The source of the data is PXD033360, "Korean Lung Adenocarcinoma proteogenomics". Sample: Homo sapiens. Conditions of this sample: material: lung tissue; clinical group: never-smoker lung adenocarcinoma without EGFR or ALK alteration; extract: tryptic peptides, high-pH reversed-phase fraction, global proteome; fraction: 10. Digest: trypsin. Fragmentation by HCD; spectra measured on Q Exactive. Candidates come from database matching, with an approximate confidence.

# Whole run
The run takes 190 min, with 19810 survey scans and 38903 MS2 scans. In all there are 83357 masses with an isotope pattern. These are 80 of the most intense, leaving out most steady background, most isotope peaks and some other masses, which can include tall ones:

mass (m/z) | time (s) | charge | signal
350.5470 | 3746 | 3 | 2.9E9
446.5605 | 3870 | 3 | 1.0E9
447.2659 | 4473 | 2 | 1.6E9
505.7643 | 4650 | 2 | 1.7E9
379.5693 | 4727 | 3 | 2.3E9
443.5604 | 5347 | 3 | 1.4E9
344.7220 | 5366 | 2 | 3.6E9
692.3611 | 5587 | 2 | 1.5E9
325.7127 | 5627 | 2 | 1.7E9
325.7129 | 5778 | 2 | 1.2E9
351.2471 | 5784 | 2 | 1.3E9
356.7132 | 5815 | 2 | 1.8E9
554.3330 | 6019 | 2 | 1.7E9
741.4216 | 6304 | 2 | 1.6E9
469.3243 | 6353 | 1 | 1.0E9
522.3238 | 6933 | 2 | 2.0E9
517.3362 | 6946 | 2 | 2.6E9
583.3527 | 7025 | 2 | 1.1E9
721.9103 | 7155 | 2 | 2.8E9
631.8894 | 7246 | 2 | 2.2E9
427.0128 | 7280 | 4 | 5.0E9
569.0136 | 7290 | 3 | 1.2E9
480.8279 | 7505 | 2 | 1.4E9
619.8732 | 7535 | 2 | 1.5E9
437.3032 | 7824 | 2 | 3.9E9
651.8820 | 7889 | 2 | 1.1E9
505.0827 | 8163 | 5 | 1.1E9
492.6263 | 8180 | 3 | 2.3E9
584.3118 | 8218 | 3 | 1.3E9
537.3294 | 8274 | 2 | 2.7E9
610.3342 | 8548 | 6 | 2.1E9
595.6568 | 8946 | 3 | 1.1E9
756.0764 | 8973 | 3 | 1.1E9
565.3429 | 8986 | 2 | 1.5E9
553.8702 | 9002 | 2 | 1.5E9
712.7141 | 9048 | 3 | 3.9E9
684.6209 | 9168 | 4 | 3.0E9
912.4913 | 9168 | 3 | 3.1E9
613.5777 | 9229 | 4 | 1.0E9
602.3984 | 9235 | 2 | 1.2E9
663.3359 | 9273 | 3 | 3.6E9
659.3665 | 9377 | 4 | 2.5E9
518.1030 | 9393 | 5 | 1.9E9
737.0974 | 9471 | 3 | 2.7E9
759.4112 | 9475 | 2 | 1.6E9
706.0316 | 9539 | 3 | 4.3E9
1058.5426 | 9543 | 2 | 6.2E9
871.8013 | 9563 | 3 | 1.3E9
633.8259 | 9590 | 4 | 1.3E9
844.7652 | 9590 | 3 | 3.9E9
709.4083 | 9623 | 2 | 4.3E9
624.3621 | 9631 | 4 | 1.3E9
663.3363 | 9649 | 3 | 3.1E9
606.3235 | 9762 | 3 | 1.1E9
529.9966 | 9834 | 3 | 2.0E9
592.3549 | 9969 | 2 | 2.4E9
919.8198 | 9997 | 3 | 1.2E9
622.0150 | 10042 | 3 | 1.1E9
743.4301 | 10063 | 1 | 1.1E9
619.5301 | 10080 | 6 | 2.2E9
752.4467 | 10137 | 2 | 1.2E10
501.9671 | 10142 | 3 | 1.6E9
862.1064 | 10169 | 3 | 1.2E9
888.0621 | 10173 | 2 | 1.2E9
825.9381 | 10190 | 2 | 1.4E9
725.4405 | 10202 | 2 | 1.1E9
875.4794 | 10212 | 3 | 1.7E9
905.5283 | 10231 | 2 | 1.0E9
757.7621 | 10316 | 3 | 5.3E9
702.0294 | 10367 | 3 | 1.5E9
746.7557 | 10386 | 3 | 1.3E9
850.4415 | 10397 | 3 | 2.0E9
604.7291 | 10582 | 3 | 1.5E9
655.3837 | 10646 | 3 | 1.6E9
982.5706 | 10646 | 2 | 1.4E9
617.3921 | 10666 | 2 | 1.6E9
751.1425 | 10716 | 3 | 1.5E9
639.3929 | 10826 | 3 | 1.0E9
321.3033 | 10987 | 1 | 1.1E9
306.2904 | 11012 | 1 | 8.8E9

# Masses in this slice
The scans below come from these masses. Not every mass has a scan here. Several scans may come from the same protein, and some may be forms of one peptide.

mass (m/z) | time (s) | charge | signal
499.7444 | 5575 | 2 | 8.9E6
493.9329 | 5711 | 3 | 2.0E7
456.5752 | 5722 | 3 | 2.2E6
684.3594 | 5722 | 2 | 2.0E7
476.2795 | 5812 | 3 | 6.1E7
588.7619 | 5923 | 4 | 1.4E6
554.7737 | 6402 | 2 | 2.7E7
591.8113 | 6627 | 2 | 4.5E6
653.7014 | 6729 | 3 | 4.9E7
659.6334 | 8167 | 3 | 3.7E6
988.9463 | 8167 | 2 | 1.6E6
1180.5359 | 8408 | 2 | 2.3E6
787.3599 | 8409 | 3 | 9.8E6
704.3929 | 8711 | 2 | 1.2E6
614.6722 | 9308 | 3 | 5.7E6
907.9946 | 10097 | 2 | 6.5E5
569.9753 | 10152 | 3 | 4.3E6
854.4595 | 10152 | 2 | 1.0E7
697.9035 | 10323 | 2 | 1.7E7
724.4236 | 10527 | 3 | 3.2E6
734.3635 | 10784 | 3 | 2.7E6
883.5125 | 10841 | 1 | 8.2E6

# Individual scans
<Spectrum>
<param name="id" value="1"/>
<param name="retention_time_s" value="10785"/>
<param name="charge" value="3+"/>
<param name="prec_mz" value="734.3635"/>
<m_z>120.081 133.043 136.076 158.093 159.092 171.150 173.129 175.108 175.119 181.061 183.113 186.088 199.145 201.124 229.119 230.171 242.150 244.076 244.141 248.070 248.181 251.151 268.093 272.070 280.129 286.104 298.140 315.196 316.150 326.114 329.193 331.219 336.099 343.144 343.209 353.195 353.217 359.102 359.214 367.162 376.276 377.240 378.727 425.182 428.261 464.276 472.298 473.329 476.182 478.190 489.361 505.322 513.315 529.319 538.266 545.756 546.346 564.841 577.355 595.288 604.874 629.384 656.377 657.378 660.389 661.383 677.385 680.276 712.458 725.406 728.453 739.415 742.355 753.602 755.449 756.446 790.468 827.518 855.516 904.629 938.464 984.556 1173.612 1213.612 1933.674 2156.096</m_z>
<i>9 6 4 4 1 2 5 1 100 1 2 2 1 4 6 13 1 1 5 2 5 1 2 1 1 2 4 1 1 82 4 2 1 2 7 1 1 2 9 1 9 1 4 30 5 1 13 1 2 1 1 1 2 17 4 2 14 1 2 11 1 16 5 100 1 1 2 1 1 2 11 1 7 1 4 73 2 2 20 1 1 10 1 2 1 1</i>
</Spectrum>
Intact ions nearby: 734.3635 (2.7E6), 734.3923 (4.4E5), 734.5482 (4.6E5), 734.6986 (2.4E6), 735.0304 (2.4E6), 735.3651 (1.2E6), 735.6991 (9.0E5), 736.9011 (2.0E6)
Ranking: {"[TMT6plex]-ELGQVVEC[Carbamidomethyl]SLDFGLVC[Trioxidation]R": 0.90}
Fragment ions:
175.119  y1
657.378  b4
326.114  y2
756.446  b5
425.182  y3
855.516  b6
529.319  b3
629.384  a4
472.298  b2
230.171  whole tag
728.453  a5
595.288  y5
984.556  b7
359.214  b1
120.081  immonium F
742.355  y6
133.043  immonium C(cam)
229.119  internal-VE
173.129  internal-SL-CO
298.140  internal-SLD-H2O
201.124  internal-SL
538.266  y4
158.093  y1-NH3
476.182  internal-VEC[Carbamidomethyl]S
1213.612  b9-H2O
248.070  internal-C[Carbamidomethyl]S
171.150  internal-VV-CO
827.518  a6
331.219  a1
186.088  internal-GQ
183.113  internal-SL-H2O
739.415  b5-NH3
199.145  internal-VV
316.150  internal-SLD

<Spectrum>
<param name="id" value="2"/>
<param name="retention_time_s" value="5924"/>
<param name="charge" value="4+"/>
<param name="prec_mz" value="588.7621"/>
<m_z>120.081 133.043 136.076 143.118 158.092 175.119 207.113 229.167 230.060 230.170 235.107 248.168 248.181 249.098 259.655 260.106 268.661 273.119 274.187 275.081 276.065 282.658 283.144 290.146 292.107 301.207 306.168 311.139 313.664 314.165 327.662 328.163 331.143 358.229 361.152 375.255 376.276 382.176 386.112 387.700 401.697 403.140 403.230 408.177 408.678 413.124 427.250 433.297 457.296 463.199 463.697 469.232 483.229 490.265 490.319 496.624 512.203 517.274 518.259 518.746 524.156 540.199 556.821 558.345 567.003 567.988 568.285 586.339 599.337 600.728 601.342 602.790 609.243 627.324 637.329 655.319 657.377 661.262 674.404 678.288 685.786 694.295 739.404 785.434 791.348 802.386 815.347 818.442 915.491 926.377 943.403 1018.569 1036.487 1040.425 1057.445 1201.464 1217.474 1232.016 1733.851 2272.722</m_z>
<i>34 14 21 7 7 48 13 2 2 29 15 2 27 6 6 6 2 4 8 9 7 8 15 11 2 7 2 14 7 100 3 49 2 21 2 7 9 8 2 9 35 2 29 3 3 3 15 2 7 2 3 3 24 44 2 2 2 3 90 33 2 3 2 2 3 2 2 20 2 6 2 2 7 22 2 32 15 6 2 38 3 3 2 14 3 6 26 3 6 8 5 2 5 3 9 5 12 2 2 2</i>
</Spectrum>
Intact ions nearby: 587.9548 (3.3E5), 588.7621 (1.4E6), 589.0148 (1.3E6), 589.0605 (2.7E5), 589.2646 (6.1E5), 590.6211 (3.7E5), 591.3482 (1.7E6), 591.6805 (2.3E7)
Ranking: {"[TMT6plex]-AGC[Carbamidomethyl]HFYAVC[Carbamidomethyl]NQHC[Carbamidomethyl]DIDR": 0.99}
Fragment ions:
518.259  b3
328.163  b4²⁺
175.119  y1
490.265  a3
678.288  y5
401.697  b5²⁺
120.081  immonium F
518.746  b7²⁺
655.319  b4
230.170  whole tag
403.230  y3
815.347  y6
483.229  b6²⁺
627.324  a4
136.076  immonium Y
358.229  b2
283.144  internal-FY-CO
235.107  internal-YA
133.043  immonium C(cam)
311.139  internal-FY
207.113  internal-YA-CO
1217.474  y9
290.146  y2
1057.445  y8
275.081  internal-C[Carbamidomethyl]N
926.377  y7-NH3
382.176  internal-FYA
301.207  b1
276.065  internal-C[Carbamidomethyl]D
609.243  y9²⁺
158.092  y1-NH3
260.106  internal-VC[Carbamidomethyl]
600.728  y9-NH3²⁺
802.386  b5
661.262  y5-NH3
943.403  y7
1036.487  b7
273.119  y2-NH3
408.678  y6²⁺ iso1
408.177  y6²⁺
685.786  y11-NH3²⁺
694.295  y11²⁺
1040.425  y8-NH3
413.124  internal-HC[Carbamidomethyl]D
463.697  y7-NH3²⁺
540.199  internal-C[Carbamidomethyl]NQH
463.199  y11³⁺
568.285  b8²⁺
331.143  internal-AVC[Carbamidomethyl]
403.140  internal-C[Carbamidomethyl]NQ

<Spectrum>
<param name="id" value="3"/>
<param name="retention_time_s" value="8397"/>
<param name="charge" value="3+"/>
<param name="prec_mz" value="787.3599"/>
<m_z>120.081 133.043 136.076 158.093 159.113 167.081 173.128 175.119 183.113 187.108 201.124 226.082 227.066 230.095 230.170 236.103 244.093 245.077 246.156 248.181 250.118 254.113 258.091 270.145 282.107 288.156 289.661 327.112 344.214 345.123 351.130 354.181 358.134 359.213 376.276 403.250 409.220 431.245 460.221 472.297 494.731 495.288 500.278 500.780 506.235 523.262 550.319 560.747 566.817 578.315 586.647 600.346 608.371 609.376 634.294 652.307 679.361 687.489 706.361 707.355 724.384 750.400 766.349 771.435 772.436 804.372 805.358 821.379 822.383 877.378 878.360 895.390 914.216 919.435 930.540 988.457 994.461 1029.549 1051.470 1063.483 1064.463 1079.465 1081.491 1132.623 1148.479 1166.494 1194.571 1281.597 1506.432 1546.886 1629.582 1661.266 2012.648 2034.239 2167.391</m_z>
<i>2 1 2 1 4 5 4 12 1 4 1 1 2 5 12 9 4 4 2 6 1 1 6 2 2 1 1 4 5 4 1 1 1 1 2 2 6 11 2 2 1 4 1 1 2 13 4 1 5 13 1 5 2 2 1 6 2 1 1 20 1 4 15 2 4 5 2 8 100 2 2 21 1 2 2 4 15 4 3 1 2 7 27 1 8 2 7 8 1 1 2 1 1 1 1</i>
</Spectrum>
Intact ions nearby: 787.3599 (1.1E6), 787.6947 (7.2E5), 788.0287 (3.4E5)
Ranking: {"[TMT6plex]-NSFEDPC[Carbamidomethyl]SLSVENENYAR": 0.99}
Fragment ions:
822.383  b5
1081.491  y9
895.390  y7
707.355  b4
994.461  y8
766.349  y6
578.315  b3
523.262  y4
230.170  whole tag
175.119  y1
431.245  b2
1148.479  b8-H2O
1281.597  y11
1079.465  b7
1194.571  y10
652.307  y5
409.220  y3
258.091  internal-PC[Carbamidomethyl]
344.214  b1
804.372  b5-H2O
230.095  internal-PC[Carbamidomethyl]-CO
245.077  internal-ED
550.319  a3
159.113  internal-SV-CO
173.128  internal-SL-CO
244.093  internal-EN
327.112  internal-PC[Carbamidomethyl]S-H2O
187.108  internal-SV
345.123  internal-PC[Carbamidomethyl]S
1051.470  a7
136.076  immonium Y
1064.463  y9-NH3
246.156  y2
120.081  immonium F
227.066  internal-ED-H2O
919.435  b6
1166.494  b8
270.145  internal-SLS-H2O
805.358  b5-NH3
878.360  y7-NH3
679.361  a4
506.235  y4-NH3
403.250  a2
877.378  y7-H2O
201.124  internal-SL
133.043  immonium C(cam)
226.082  internal-EN-H2O
288.156  internal-SLS
158.093  y1-NH3
183.113  internal-SL-H2O
634.294  y5-H2O
1063.483  y9-H2O
358.134  internal-NEN

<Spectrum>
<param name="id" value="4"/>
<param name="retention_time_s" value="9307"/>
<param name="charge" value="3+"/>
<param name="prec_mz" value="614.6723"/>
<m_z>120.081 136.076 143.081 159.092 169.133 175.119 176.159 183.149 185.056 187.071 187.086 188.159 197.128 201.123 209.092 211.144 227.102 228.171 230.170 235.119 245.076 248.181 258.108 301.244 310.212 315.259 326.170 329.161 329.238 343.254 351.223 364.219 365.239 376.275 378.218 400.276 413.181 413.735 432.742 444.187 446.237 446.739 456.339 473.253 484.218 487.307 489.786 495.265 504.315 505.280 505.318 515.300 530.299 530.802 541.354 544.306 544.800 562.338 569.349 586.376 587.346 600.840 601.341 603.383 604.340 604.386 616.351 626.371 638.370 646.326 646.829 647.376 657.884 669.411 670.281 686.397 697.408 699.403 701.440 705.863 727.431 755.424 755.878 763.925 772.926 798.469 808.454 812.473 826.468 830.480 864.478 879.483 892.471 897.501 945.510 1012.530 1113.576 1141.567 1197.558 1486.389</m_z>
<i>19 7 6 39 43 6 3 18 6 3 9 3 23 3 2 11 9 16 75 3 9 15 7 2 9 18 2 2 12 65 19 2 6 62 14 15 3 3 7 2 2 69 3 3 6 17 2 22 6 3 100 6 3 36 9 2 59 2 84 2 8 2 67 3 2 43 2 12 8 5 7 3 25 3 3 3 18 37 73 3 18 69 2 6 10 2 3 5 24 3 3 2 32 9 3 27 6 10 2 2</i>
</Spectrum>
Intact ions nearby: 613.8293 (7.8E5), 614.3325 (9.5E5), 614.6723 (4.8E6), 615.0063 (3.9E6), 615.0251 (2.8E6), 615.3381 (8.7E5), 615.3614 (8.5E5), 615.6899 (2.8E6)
Ranking: {"[TMT6plex]-LPEWAADEPVEK[TMT6plex]": 0.99}
Fragment ions:
505.318  y2
569.349  b3
230.170  whole tag
701.440  y4
755.424  b4
343.254  b1
376.275  y1
169.133  internal-PV-CO
604.386  y3
159.092  immonium W
1012.530  b7
826.468  b5
197.128  internal-PV
351.223  y4²⁺
315.259  a1
727.431  a4
487.307  y2-H2O
1141.567  b8
897.501  b6
245.076  internal-DE
541.354  a3
227.102  internal-PE
258.108  internal-AAD
484.218  internal-PEWA
1113.576  a8
143.081  internal-AA
812.473  y5-H2O
473.253  y6²⁺
808.454  b5-H2O
413.181  internal-PEW
830.480  y5
187.071  internal-AD
945.510  y6
670.281  internal-PEWAAD
209.092  internal-PE-H2O
329.161  internal-WAA
798.469  a5
444.187  internal-WAAD
326.170  internal-EPV
586.376  y3-H2O

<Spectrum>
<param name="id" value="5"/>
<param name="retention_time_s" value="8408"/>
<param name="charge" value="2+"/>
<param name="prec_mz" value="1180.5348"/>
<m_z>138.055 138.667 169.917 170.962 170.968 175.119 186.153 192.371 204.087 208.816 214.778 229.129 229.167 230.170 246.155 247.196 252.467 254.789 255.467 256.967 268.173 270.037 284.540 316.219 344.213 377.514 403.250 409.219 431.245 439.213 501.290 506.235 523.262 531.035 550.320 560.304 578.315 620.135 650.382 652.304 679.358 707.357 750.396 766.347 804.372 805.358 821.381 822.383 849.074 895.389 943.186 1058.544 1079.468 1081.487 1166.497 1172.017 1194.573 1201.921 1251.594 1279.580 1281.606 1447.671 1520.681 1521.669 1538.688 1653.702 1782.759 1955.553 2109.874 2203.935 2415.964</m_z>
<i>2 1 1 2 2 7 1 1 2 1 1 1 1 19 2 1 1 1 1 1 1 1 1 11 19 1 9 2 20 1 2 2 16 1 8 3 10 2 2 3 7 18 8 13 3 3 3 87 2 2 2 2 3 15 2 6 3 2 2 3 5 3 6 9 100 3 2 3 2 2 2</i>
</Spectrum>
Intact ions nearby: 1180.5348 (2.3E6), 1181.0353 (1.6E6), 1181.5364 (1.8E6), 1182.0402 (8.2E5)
Same neutral mass as scan 3, in a different charge state and at about the same time. Recurring here: scan 3's y3, y4, y5, y6, y7, y9, y10 and y11.
Ranking: {"[TMT6plex]-NSFEDPC[Carbamidomethyl]SLSVENENYAR": 0.99}
Fragment ions:
1538.688  y13
822.383  b5
431.245  b2
230.170  whole tag
344.213  b1
707.357  b4
523.262  y4
1081.487  y9
766.347  y6
316.219  a1
578.315  b3
1521.669  y13-NH3
403.250  a2
550.320  a3
679.358  a4
175.119  y1
1172.017  prec-NH3²⁺
1520.681  y13-H2O
1281.606  y11
1194.573  y10
1653.702  y14
1079.468  b7
805.358  b5-NH3
560.304  b3-H2O
652.304  y5
1447.671  b11-H2O
804.372  b5-H2O
1279.580  b9
895.389  y7
1251.594  a9
1782.759  y15
1166.497  b8
506.235  y4-NH3
246.155  y2
409.219  y3
229.129  y2-NH3

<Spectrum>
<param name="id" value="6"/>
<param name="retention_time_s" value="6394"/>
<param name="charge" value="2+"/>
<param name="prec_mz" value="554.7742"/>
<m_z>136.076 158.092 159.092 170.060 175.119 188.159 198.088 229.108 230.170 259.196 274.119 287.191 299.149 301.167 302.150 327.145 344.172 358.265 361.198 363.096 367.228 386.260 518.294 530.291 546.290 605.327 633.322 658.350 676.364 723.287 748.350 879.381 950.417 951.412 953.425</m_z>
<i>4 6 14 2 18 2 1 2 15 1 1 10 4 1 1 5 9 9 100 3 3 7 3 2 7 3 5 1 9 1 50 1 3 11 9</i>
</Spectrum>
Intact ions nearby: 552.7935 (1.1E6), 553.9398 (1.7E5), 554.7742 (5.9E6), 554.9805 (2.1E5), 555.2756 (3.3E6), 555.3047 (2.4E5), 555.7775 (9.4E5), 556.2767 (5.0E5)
Ranking: {"[TMT6plex]-GVC[Carbamidomethyl]SDWR": 0.99}
Fragment ions:
361.198  y2
748.350  b5
175.119  y1
230.170  whole tag
159.092  immonium W
287.191  b1
344.172  y2-NH3
358.265  a2
546.290  b3
386.260  b2
158.092  y1-NH3
633.322  b4
605.327  a4
518.294  a3
363.096  internal-C[Carbamidomethyl]SD
723.287  y5
259.196  a1

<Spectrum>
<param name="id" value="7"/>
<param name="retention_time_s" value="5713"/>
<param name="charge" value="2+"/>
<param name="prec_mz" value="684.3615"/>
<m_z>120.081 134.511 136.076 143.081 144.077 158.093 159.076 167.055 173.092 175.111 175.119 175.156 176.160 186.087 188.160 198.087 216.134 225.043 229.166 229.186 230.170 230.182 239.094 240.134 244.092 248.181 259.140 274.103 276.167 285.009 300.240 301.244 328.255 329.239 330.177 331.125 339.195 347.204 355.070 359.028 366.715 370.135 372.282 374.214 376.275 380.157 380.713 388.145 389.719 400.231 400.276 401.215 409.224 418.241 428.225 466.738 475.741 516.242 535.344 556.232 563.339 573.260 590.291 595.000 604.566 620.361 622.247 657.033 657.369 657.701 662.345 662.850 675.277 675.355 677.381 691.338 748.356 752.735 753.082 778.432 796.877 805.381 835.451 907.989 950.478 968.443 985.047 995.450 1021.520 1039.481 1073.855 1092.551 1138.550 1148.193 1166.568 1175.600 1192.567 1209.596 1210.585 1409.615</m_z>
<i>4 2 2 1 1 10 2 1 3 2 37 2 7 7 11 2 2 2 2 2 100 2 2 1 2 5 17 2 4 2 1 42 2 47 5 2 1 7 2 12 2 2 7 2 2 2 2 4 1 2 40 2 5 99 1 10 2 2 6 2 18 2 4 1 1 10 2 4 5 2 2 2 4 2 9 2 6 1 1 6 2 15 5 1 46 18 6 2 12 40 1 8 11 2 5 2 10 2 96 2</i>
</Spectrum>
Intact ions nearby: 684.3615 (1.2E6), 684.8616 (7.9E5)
Ranking: {"[TMT6plex]-VAYGGTGDAATR": 0.99}
Fragment ions:
230.170  whole tag
418.241  y4
329.239  b1
950.478  b8
301.244  a1
1039.481  y11
400.276  b2
175.119  y1
563.339  b3
968.443  y10
259.140  y2-NH3
805.381  y9
1021.520  b9
158.093  y1-NH3
620.361  b4
677.381  b5
1092.551  b10
372.282  a2
347.204  y3
535.344  a3
748.356  y8
778.432  b6
330.177  y3-NH3
835.451  b7
590.291  y6
276.167  y2
173.092  internal-AT
675.355  prec-H2O²⁺
401.215  y4-NH3
400.231  y4-H2O
691.338  y7
136.076  immonium Y
244.092  internal-GDA
274.103  internal-TGD
331.125  internal-GTGD
1175.600  b11-H2O
159.076  internal-GT
573.260  y6-NH3
516.242  y5-NH3
143.081  internal-AA

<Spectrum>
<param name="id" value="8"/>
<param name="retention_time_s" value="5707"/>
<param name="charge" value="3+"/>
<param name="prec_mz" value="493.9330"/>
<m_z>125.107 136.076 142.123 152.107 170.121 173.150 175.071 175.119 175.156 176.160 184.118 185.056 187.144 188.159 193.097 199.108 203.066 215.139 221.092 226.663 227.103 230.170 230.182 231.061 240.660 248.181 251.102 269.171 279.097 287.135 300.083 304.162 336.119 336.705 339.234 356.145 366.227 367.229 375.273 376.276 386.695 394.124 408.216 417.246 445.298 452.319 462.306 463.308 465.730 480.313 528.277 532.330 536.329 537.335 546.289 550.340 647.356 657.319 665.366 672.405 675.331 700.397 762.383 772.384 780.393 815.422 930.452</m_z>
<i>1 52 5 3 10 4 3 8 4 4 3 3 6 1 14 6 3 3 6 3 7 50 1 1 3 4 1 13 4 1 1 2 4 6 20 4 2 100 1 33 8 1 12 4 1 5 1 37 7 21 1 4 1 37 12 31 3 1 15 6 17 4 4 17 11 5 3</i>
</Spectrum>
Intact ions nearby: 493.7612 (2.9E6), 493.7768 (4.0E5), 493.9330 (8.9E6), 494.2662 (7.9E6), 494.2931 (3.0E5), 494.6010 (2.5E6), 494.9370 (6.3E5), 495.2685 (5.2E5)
Ranking: {"[TMT6plex]-HIGYDDSSK[TMT6plex]": 0.99}
Fragment ions:
367.229  b1
136.076  immonium Y
230.170  whole tag
537.335  b3
463.308  y2
376.276  y1
550.340  y3
480.313  b2
339.234  a1
665.366  y4
193.097  internal-GY-CO
269.171  b3²⁺
408.216  b5²⁺
780.393  y5
465.730  b6²⁺
221.092  internal-GY
672.405  a4
452.319  a2
815.422  b5
532.330  y3-H2O
279.097  internal-YD
700.397  b4
762.383  y5-H2O
336.119  internal-GYD
203.066  internal-DS
184.118  b1²⁺
647.356  y4-H2O
185.056  internal-DS-H2O
930.452  b6
240.660  b2²⁺
175.071  internal-SS
231.061  internal-DD
394.124  internal-YDD
445.298  y2-H2O
251.102  internal-YD-CO
462.306  b2-H2O

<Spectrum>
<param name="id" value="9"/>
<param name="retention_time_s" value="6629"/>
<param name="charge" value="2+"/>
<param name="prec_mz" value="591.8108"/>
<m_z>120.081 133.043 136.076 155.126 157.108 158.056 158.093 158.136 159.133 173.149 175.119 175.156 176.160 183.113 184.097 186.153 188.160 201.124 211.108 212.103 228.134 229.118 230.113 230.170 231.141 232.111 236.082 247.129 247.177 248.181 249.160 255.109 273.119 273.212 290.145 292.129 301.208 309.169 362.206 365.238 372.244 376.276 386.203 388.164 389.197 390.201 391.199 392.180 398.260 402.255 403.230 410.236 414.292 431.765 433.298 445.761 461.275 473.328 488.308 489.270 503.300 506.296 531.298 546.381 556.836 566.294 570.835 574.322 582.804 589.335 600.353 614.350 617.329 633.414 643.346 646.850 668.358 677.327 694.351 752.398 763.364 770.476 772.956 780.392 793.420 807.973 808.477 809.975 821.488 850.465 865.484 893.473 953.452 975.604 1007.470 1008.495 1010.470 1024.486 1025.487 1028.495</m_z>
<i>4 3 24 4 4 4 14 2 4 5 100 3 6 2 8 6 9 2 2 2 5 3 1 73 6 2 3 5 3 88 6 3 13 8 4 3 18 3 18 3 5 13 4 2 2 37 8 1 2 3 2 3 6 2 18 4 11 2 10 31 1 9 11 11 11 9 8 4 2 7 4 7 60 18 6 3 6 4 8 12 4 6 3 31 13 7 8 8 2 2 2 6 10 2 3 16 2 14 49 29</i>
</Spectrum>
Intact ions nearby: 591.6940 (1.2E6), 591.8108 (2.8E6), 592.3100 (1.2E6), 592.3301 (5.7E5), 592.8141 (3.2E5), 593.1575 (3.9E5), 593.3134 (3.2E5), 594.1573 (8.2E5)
Ranking: {"[TMT6plex]-C[Carbamidomethyl]VQYLDR": 0.99}
Fragment ions:
175.119  y1
230.170  whole tag
617.329  b3
390.201  b1
489.270  b2
780.392  b4
136.076  immonium Y
362.206  a1
1008.495  b6
158.093  y1-NH3
793.420  y6
273.119  y2-NH3
752.398  a4
461.275  a2
566.294  y4
391.199  internal-VQY
694.351  y5
589.335  a3
893.473  b5
386.203  y3-NH3
290.145  y2
763.364  b4-NH3
677.327  y5-NH3
157.108  y1-H2O
133.043  immonium C(cam)
582.804  prec-H2O²⁺
865.484  a5
403.230  y3
392.180  internal-YLD

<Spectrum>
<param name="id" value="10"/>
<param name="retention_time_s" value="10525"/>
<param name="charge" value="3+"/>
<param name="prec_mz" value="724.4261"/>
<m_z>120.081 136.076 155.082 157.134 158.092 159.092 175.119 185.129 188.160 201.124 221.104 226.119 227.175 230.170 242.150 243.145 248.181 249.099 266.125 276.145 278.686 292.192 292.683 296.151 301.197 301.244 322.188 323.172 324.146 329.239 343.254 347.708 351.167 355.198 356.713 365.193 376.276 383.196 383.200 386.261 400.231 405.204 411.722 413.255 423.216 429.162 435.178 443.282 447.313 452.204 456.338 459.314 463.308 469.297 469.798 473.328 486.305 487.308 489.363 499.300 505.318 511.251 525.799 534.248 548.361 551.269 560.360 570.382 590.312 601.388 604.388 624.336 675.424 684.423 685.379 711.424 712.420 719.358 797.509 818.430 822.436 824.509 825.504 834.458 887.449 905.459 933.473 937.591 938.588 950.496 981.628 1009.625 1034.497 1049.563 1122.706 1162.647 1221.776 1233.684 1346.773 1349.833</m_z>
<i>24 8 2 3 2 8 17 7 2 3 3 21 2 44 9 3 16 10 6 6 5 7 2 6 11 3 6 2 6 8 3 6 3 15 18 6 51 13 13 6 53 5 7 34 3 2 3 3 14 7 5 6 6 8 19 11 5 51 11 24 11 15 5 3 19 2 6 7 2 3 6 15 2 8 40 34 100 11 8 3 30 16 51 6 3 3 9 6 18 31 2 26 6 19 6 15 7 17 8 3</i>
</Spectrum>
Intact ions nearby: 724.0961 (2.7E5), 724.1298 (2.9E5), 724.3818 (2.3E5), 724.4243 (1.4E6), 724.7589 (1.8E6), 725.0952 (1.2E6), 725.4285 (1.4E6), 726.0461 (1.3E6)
Ranking: {"[TMT6plex]-VGTPQLLALVQHWVPGAR": 0.99}
Fragment ions:
712.420  b5
400.231  y4
487.308  b3
825.504  b6
230.170  whole tag
685.379  y6
950.496  y8
822.436  y7
1009.625  b8
499.300  y5
226.119  internal-PQ
1049.563  y9
938.588  b7
175.119  y1
1233.684  y11
1162.647  y10
383.200  y4-NH3
242.150  internal-QL
933.473  y8-NH3
159.092  immonium W
469.297  b3-H2O
1346.773  y12
329.239  b1
797.509  a6
684.423  a5
1221.776  b10
185.129  internal-LA
411.722  y7²⁺
452.204  internal-QHW
1122.706  b9
324.146  internal-HW
459.314  a3
266.125  internal-QH
386.261  b2
365.193  internal-VQH
296.151  internal-HW-CO
423.216  internal-HWV
301.244  a1
1349.833  b11
157.134  internal-LA-CO
551.269  internal-VQHW
227.175  internal-LL
981.628  a8
158.092  y1-NH3
155.082  internal-PG

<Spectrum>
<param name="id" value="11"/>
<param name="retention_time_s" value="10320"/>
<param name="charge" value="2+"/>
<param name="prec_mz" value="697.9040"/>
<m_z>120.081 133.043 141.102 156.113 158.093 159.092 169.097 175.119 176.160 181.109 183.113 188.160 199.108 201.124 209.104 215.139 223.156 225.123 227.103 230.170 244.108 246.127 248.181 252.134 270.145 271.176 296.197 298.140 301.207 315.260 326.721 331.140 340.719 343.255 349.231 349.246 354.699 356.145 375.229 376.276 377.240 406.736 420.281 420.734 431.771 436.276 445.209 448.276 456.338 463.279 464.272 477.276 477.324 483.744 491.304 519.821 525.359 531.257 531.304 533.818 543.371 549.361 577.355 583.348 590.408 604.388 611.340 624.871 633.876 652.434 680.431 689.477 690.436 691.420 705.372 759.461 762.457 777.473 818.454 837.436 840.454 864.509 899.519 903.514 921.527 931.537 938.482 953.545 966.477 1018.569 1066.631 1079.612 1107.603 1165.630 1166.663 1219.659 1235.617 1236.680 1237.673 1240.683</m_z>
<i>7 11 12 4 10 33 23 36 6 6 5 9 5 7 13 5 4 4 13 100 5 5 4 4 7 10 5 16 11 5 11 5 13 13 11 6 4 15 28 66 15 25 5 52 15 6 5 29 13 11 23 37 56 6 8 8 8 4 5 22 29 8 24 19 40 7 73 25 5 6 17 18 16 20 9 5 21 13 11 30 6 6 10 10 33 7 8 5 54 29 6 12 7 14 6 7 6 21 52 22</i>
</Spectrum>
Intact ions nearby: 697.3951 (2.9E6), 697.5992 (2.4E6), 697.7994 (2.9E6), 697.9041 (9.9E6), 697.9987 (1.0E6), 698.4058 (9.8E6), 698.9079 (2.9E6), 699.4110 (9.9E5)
Ranking: {"[TMT6plex]-FSILSSGWLR": 0.99}
Fragment ions:
230.170  whole tag
175.119  y1
921.527  b7
159.092  immonium W
1018.569  y9
577.355  b3
464.272  b2
690.436  b4
377.240  b1
777.473  b5
1079.612  a8
818.454  y7
271.176  y2-NH3
158.093  y1-NH3
903.514  b7-H2O
705.372  y6
549.361  a3
120.081  immonium F
1107.603  b8
931.537  y8
349.246  a1
864.509  b6
436.276  a2
531.304  y4
759.461  b5-H2O
331.140  internal-SGW

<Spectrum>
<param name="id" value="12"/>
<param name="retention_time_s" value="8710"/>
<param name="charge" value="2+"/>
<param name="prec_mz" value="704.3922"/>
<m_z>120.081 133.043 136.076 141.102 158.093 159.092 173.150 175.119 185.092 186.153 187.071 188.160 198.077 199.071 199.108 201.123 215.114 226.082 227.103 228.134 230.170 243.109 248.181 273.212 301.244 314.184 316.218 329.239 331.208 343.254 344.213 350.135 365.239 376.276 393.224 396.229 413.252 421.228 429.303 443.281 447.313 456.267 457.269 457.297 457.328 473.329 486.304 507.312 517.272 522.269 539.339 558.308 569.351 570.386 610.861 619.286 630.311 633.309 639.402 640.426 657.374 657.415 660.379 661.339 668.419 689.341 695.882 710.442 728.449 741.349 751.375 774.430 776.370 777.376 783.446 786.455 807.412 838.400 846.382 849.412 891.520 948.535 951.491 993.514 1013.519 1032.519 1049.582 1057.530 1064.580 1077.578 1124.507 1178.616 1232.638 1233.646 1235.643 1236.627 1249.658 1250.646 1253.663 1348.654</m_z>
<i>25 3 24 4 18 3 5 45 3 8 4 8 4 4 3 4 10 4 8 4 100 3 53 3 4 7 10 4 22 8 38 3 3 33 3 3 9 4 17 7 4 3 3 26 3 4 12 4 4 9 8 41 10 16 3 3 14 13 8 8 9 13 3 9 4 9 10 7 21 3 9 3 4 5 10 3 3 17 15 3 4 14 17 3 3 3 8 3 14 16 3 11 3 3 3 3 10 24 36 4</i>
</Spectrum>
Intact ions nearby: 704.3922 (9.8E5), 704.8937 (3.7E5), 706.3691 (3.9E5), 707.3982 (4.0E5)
Ranking: {"[TMT6plex]-NLLSAYGEVGR": 0.99}
Fragment ions:
230.170  whole tag
175.119  y1
344.213  b1
457.297  b2
136.076  immonium Y
331.208  y3
728.449  b5
158.093  y1-NH3
838.400  y8
429.303  a2
951.491  y9
1077.578  b8
570.386  b3
1064.580  y10
948.535  b7
657.415  b4
215.114  y2-NH3
695.882  prec-NH3²⁺
316.218  a1
751.375  y7
639.402  b4-H2O
1049.582  a8
314.184  y3-NH3
710.442  b5-H2O
891.520  b6
517.272  y5
350.135  internal-YGE

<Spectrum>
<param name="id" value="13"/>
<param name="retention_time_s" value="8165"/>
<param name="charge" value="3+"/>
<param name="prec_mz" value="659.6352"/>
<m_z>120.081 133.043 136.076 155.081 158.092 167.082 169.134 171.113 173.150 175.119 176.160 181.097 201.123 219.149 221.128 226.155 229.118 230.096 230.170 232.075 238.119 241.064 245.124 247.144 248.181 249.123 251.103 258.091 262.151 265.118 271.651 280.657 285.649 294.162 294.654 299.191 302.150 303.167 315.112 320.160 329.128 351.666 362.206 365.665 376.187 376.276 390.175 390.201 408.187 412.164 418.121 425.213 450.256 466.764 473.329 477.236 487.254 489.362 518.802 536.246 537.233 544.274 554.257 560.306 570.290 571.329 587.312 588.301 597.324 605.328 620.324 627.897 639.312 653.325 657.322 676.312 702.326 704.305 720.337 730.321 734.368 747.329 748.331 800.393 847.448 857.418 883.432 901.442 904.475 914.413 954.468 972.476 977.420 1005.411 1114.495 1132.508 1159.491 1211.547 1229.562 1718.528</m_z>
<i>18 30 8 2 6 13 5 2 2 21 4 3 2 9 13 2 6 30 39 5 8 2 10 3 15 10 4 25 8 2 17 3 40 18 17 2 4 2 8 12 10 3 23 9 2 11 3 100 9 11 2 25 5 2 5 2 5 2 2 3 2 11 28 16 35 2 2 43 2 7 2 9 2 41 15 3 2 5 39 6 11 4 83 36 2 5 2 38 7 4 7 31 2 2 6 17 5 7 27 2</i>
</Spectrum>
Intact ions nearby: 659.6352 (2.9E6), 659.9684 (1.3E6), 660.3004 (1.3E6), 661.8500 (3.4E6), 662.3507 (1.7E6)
Ranking: {"[TMT6plex]-C[Carbamidomethyl]PTC[Carbamidomethyl]PC[Carbamidomethyl]ATFVEYSR": 0.99}
Fragment ions:
390.201  b1
748.331  b4
588.301  b3
653.325  y5
720.337  a4
230.170  whole tag
901.442  y7
800.393  y6
570.290  b3-H2O
972.476  y8
230.096  internal-C[Carbamidomethyl]P-CO
133.043  immonium C(cam)
554.257  y4
1229.562  y10
258.091  internal-C[Carbamidomethyl]P
425.213  y3
362.206  a1
175.119  y1
120.081  immonium F
1132.508  y9
560.306  a3
221.128  internal-TF-CO
320.160  internal-ATF
329.128  internal-PC[Carbamidomethyl]A
245.124  y2-NH3
249.123  internal-TF
408.187  y3-NH3
219.149  internal-FV-CO
262.151  y2
136.076  immonium Y
954.468  y8-H2O
1211.547  y10-H2O
158.092  y1-NH3
730.321  b4-H2O
1114.495  y9-H2O
229.118  internal-VE
1159.491  b8-H2O
487.254  b2
232.075  internal-C[Carbamidomethyl]A
302.150  internal-ATF-H2O
251.103  internal-YS
536.246  y4-H2O
676.312  internal-PC[Carbamidomethyl]ATFV
247.144  internal-FV
977.420  a6
376.187  internal-FVE
201.123  internal-VE-CO
418.121  internal-C[Carbamidomethyl]PC[Carbamidomethyl]
537.233  y4-NH3
1005.411  b6
477.236  internal-TFVE
883.432  y7-H2O

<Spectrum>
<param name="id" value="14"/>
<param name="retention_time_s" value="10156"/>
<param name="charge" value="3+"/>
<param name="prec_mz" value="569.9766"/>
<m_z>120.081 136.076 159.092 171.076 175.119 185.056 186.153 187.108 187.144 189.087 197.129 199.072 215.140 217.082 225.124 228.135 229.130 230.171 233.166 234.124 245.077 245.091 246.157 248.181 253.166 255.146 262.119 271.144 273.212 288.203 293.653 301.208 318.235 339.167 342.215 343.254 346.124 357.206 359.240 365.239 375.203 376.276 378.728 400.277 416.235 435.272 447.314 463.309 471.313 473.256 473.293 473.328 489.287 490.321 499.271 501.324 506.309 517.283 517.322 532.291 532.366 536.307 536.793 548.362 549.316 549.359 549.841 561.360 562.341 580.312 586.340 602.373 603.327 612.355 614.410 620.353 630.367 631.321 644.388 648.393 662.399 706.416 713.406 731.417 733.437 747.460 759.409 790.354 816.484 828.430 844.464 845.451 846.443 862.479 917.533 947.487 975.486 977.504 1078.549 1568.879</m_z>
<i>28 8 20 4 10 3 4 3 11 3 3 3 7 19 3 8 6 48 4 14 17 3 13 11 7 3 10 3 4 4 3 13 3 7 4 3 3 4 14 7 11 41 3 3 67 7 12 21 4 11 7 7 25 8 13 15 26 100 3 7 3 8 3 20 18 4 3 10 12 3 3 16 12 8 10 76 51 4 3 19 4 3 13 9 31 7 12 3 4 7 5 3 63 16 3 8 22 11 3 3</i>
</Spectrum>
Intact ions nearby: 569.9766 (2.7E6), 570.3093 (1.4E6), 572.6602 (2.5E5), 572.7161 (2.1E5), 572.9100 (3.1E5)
Ranking: {"[TMT6plex]-ADTLTDEINFLRA": 0.99}
Fragment ions:
517.283  b3
620.353  y5
416.235  b2
846.443  b6
630.367  b4
230.171  whole tag
733.437  y6
120.081  immonium F
506.309  y4
489.287  a3
975.486  b7
217.082  internal-DT
245.077  internal-DE
862.479  y7
602.373  a4
234.124  internal-NF-CO
359.240  y3
499.271  b3-H2O
301.208  b1
246.157  y2
713.406  b5-H2O
603.327  y5-NH3
187.144  internal-TL-CO
977.504  y8
375.203  internal-INF
262.119  internal-NF
731.417  b5
612.355  b4-H2O
228.135  internal-IN
947.487  a7
828.430  b6-H2O
215.140  internal-TL
229.130  y2-NH3
844.464  y7-H2O
273.212  a1
342.215  y3-NH3
199.072  internal-DT-H2O
1078.549  y9
197.129  internal-TL-H2O
346.124  internal-TDE
189.087  internal-DT-CO
845.451  y7-NH3

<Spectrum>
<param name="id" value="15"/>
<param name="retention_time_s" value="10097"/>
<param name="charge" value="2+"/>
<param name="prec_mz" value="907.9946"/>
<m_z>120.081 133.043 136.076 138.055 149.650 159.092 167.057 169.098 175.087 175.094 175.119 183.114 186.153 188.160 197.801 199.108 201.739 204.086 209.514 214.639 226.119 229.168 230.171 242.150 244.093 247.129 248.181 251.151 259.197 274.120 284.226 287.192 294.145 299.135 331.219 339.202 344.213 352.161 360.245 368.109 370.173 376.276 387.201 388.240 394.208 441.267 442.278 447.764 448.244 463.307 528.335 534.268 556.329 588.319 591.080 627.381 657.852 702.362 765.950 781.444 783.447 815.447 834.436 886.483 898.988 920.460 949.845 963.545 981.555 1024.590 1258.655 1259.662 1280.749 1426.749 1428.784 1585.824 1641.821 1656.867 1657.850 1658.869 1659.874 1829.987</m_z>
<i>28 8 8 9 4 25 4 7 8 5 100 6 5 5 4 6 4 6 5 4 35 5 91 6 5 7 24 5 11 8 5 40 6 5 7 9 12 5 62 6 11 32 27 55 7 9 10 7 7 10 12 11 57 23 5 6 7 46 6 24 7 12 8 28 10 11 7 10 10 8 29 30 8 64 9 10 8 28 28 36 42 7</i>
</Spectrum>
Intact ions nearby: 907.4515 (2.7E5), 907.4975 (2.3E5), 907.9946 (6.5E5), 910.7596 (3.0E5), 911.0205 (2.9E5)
Ranking: {"[TMT6plex]-GTPAPQISWIFPDR via the M+1 peak": 0.99}
Fragment ions:
175.119  y1
230.171  whole tag
1426.749  y12
360.245  a2
556.329  b4
388.240  b2
287.192  b1
226.119  internal-PQ
1259.662  y10 iso1
1258.655  y10
120.081  immonium F
387.201  y3
159.092  immonium W
781.444  b6
528.335  a4
534.268  y4
370.173  y3-NH3
259.197  a1
920.460  y7
898.988  prec-NH3²⁺
963.545  b8-H2O
981.555  b8
339.202  internal-PQI
274.120  internal-SW
169.098  internal-PA
394.208  internal-PAPQ
199.108  internal-TP
242.150  internal-QI

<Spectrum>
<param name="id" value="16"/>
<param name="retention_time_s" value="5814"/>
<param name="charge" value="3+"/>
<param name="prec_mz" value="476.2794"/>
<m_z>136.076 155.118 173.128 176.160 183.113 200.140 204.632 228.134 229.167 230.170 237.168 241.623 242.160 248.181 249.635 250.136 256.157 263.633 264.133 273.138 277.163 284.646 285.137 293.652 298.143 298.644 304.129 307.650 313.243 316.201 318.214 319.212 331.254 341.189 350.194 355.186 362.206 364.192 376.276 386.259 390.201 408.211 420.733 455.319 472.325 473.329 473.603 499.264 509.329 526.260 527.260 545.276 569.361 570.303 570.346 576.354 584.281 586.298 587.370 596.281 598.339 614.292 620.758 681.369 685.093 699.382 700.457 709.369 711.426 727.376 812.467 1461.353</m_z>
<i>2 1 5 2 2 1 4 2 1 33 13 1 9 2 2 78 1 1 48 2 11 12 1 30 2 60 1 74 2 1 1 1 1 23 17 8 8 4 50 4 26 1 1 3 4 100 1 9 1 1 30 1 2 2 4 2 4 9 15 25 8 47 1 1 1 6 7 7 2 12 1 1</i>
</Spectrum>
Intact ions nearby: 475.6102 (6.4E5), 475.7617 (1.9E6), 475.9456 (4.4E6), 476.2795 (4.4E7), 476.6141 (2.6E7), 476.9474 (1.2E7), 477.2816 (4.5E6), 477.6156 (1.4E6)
Ranking: {"[TMT6plex]-C[Carbamidomethyl]HSIINPK[TMT6plex]": 0.99}
Fragment ions:
473.329  y2
307.650  b3²⁺
298.644  b3-H2O²⁺
376.276  y1
264.133  b2²⁺
614.292  b3
230.170  whole tag
527.260  b2
390.201  b1
596.281  b3-H2O
587.370  y3
237.168  y2²⁺
727.376  b4
586.298  a3
499.264  a2
355.186  b4-H2O²⁺
362.206  a1
700.457  y4
709.369  b4-H2O
699.382  a4
570.346  y3-NH3
364.192  b4²⁺
455.319  y2-H2O
228.134  internal-IN
569.361  y3-H2O
420.733  b5²⁺
200.140  internal-IN-CO

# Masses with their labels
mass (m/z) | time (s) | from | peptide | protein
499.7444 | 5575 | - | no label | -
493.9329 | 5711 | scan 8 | [TMT6plex]-HIGYDDSSK[TMT6plex] | MAT2A
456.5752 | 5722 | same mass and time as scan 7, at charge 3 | [TMT6plex]-VAYGGTGDAATR | ALDH3A1
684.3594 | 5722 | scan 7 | [TMT6plex]-VAYGGTGDAATR | ALDH3A1
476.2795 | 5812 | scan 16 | [TMT6plex]-C[Carbamidomethyl]HSIINPK[TMT6plex] | MUC5B
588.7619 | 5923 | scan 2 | [TMT6plex]-AGC[Carbamidomethyl]HFYAVC[Carbamidomethyl]NQHC[Carbamidomethyl]DIDR | MUC5B
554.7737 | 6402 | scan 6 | [TMT6plex]-GVC[Carbamidomethyl]SDWR | MUC5B
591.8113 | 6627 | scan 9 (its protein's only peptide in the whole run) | [TMT6plex]-C[Carbamidomethyl]VQYLDR | VPS4A (rests on one peptide)
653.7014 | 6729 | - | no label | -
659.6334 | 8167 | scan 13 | [TMT6plex]-C[Carbamidomethyl]PTC[Carbamidomethyl]PC[Carbamidomethyl]ATFVEYSR | MUC5B
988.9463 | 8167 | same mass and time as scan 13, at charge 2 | [TMT6plex]-C[Carbamidomethyl]PTC[Carbamidomethyl]PC[Carbamidomethyl]ATFVEYSR | MUC5B
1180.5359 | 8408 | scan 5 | [TMT6plex]-NSFEDPC[Carbamidomethyl]SLSVENENYAR | MUC5B
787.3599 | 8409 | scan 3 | [TMT6plex]-NSFEDPC[Carbamidomethyl]SLSVENENYAR | MUC5B
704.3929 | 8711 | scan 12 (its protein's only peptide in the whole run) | [TMT6plex]-NLLSAYGEVGR | ABT1 (rests on one peptide)
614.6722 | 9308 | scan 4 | [TMT6plex]-LPEWAADEPVEK[TMT6plex] | ALDH3A1
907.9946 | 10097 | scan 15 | [TMT6plex]-GTPAPQISWIFPDR via the M+1 peak | MXRA5
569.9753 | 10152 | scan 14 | [TMT6plex]-ADTLTDEINFLRA | KRT6A (or a close relative), a contaminant
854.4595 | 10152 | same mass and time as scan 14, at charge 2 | [TMT6plex]-ADTLTDEINFLRA | KRT6A (or a close relative), a contaminant
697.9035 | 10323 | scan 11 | [TMT6plex]-FSILSSGWLR | MXRA5
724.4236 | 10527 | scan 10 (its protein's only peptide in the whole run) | [TMT6plex]-VGTPQLLALVQHWVPGAR | ABCA7 (rests on one peptide)
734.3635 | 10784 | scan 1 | [TMT6plex]-ELGQVVEC[Carbamidomethyl]SLDFGLVC[Trioxidation]R | MUC5B
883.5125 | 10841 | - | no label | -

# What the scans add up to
- Scans 1, 2, 3, 5, 6, 13 and 16: 6 peptides of Mucin-5B (MUC5B, Q9HC84). These scans cover residues 294-307, 602-619, 635-642, 2372-2388, 4965-4981 and 5342-5348 of its 5762 residues.
- Scans 4 and 7: 2 peptides of Aldehyde dehydrogenase, dimeric NADP-preferring (ALDH3A1, P30838). These scans cover residues 78-89 and 303-314 of its 453 residues.
- Scans 11 and 15: 2 peptides of Matrix-remodeling-associated protein 5 (MXRA5, Q9NR99). These scans cover residues 532-541 and 1976-1989 of its 2828 residues.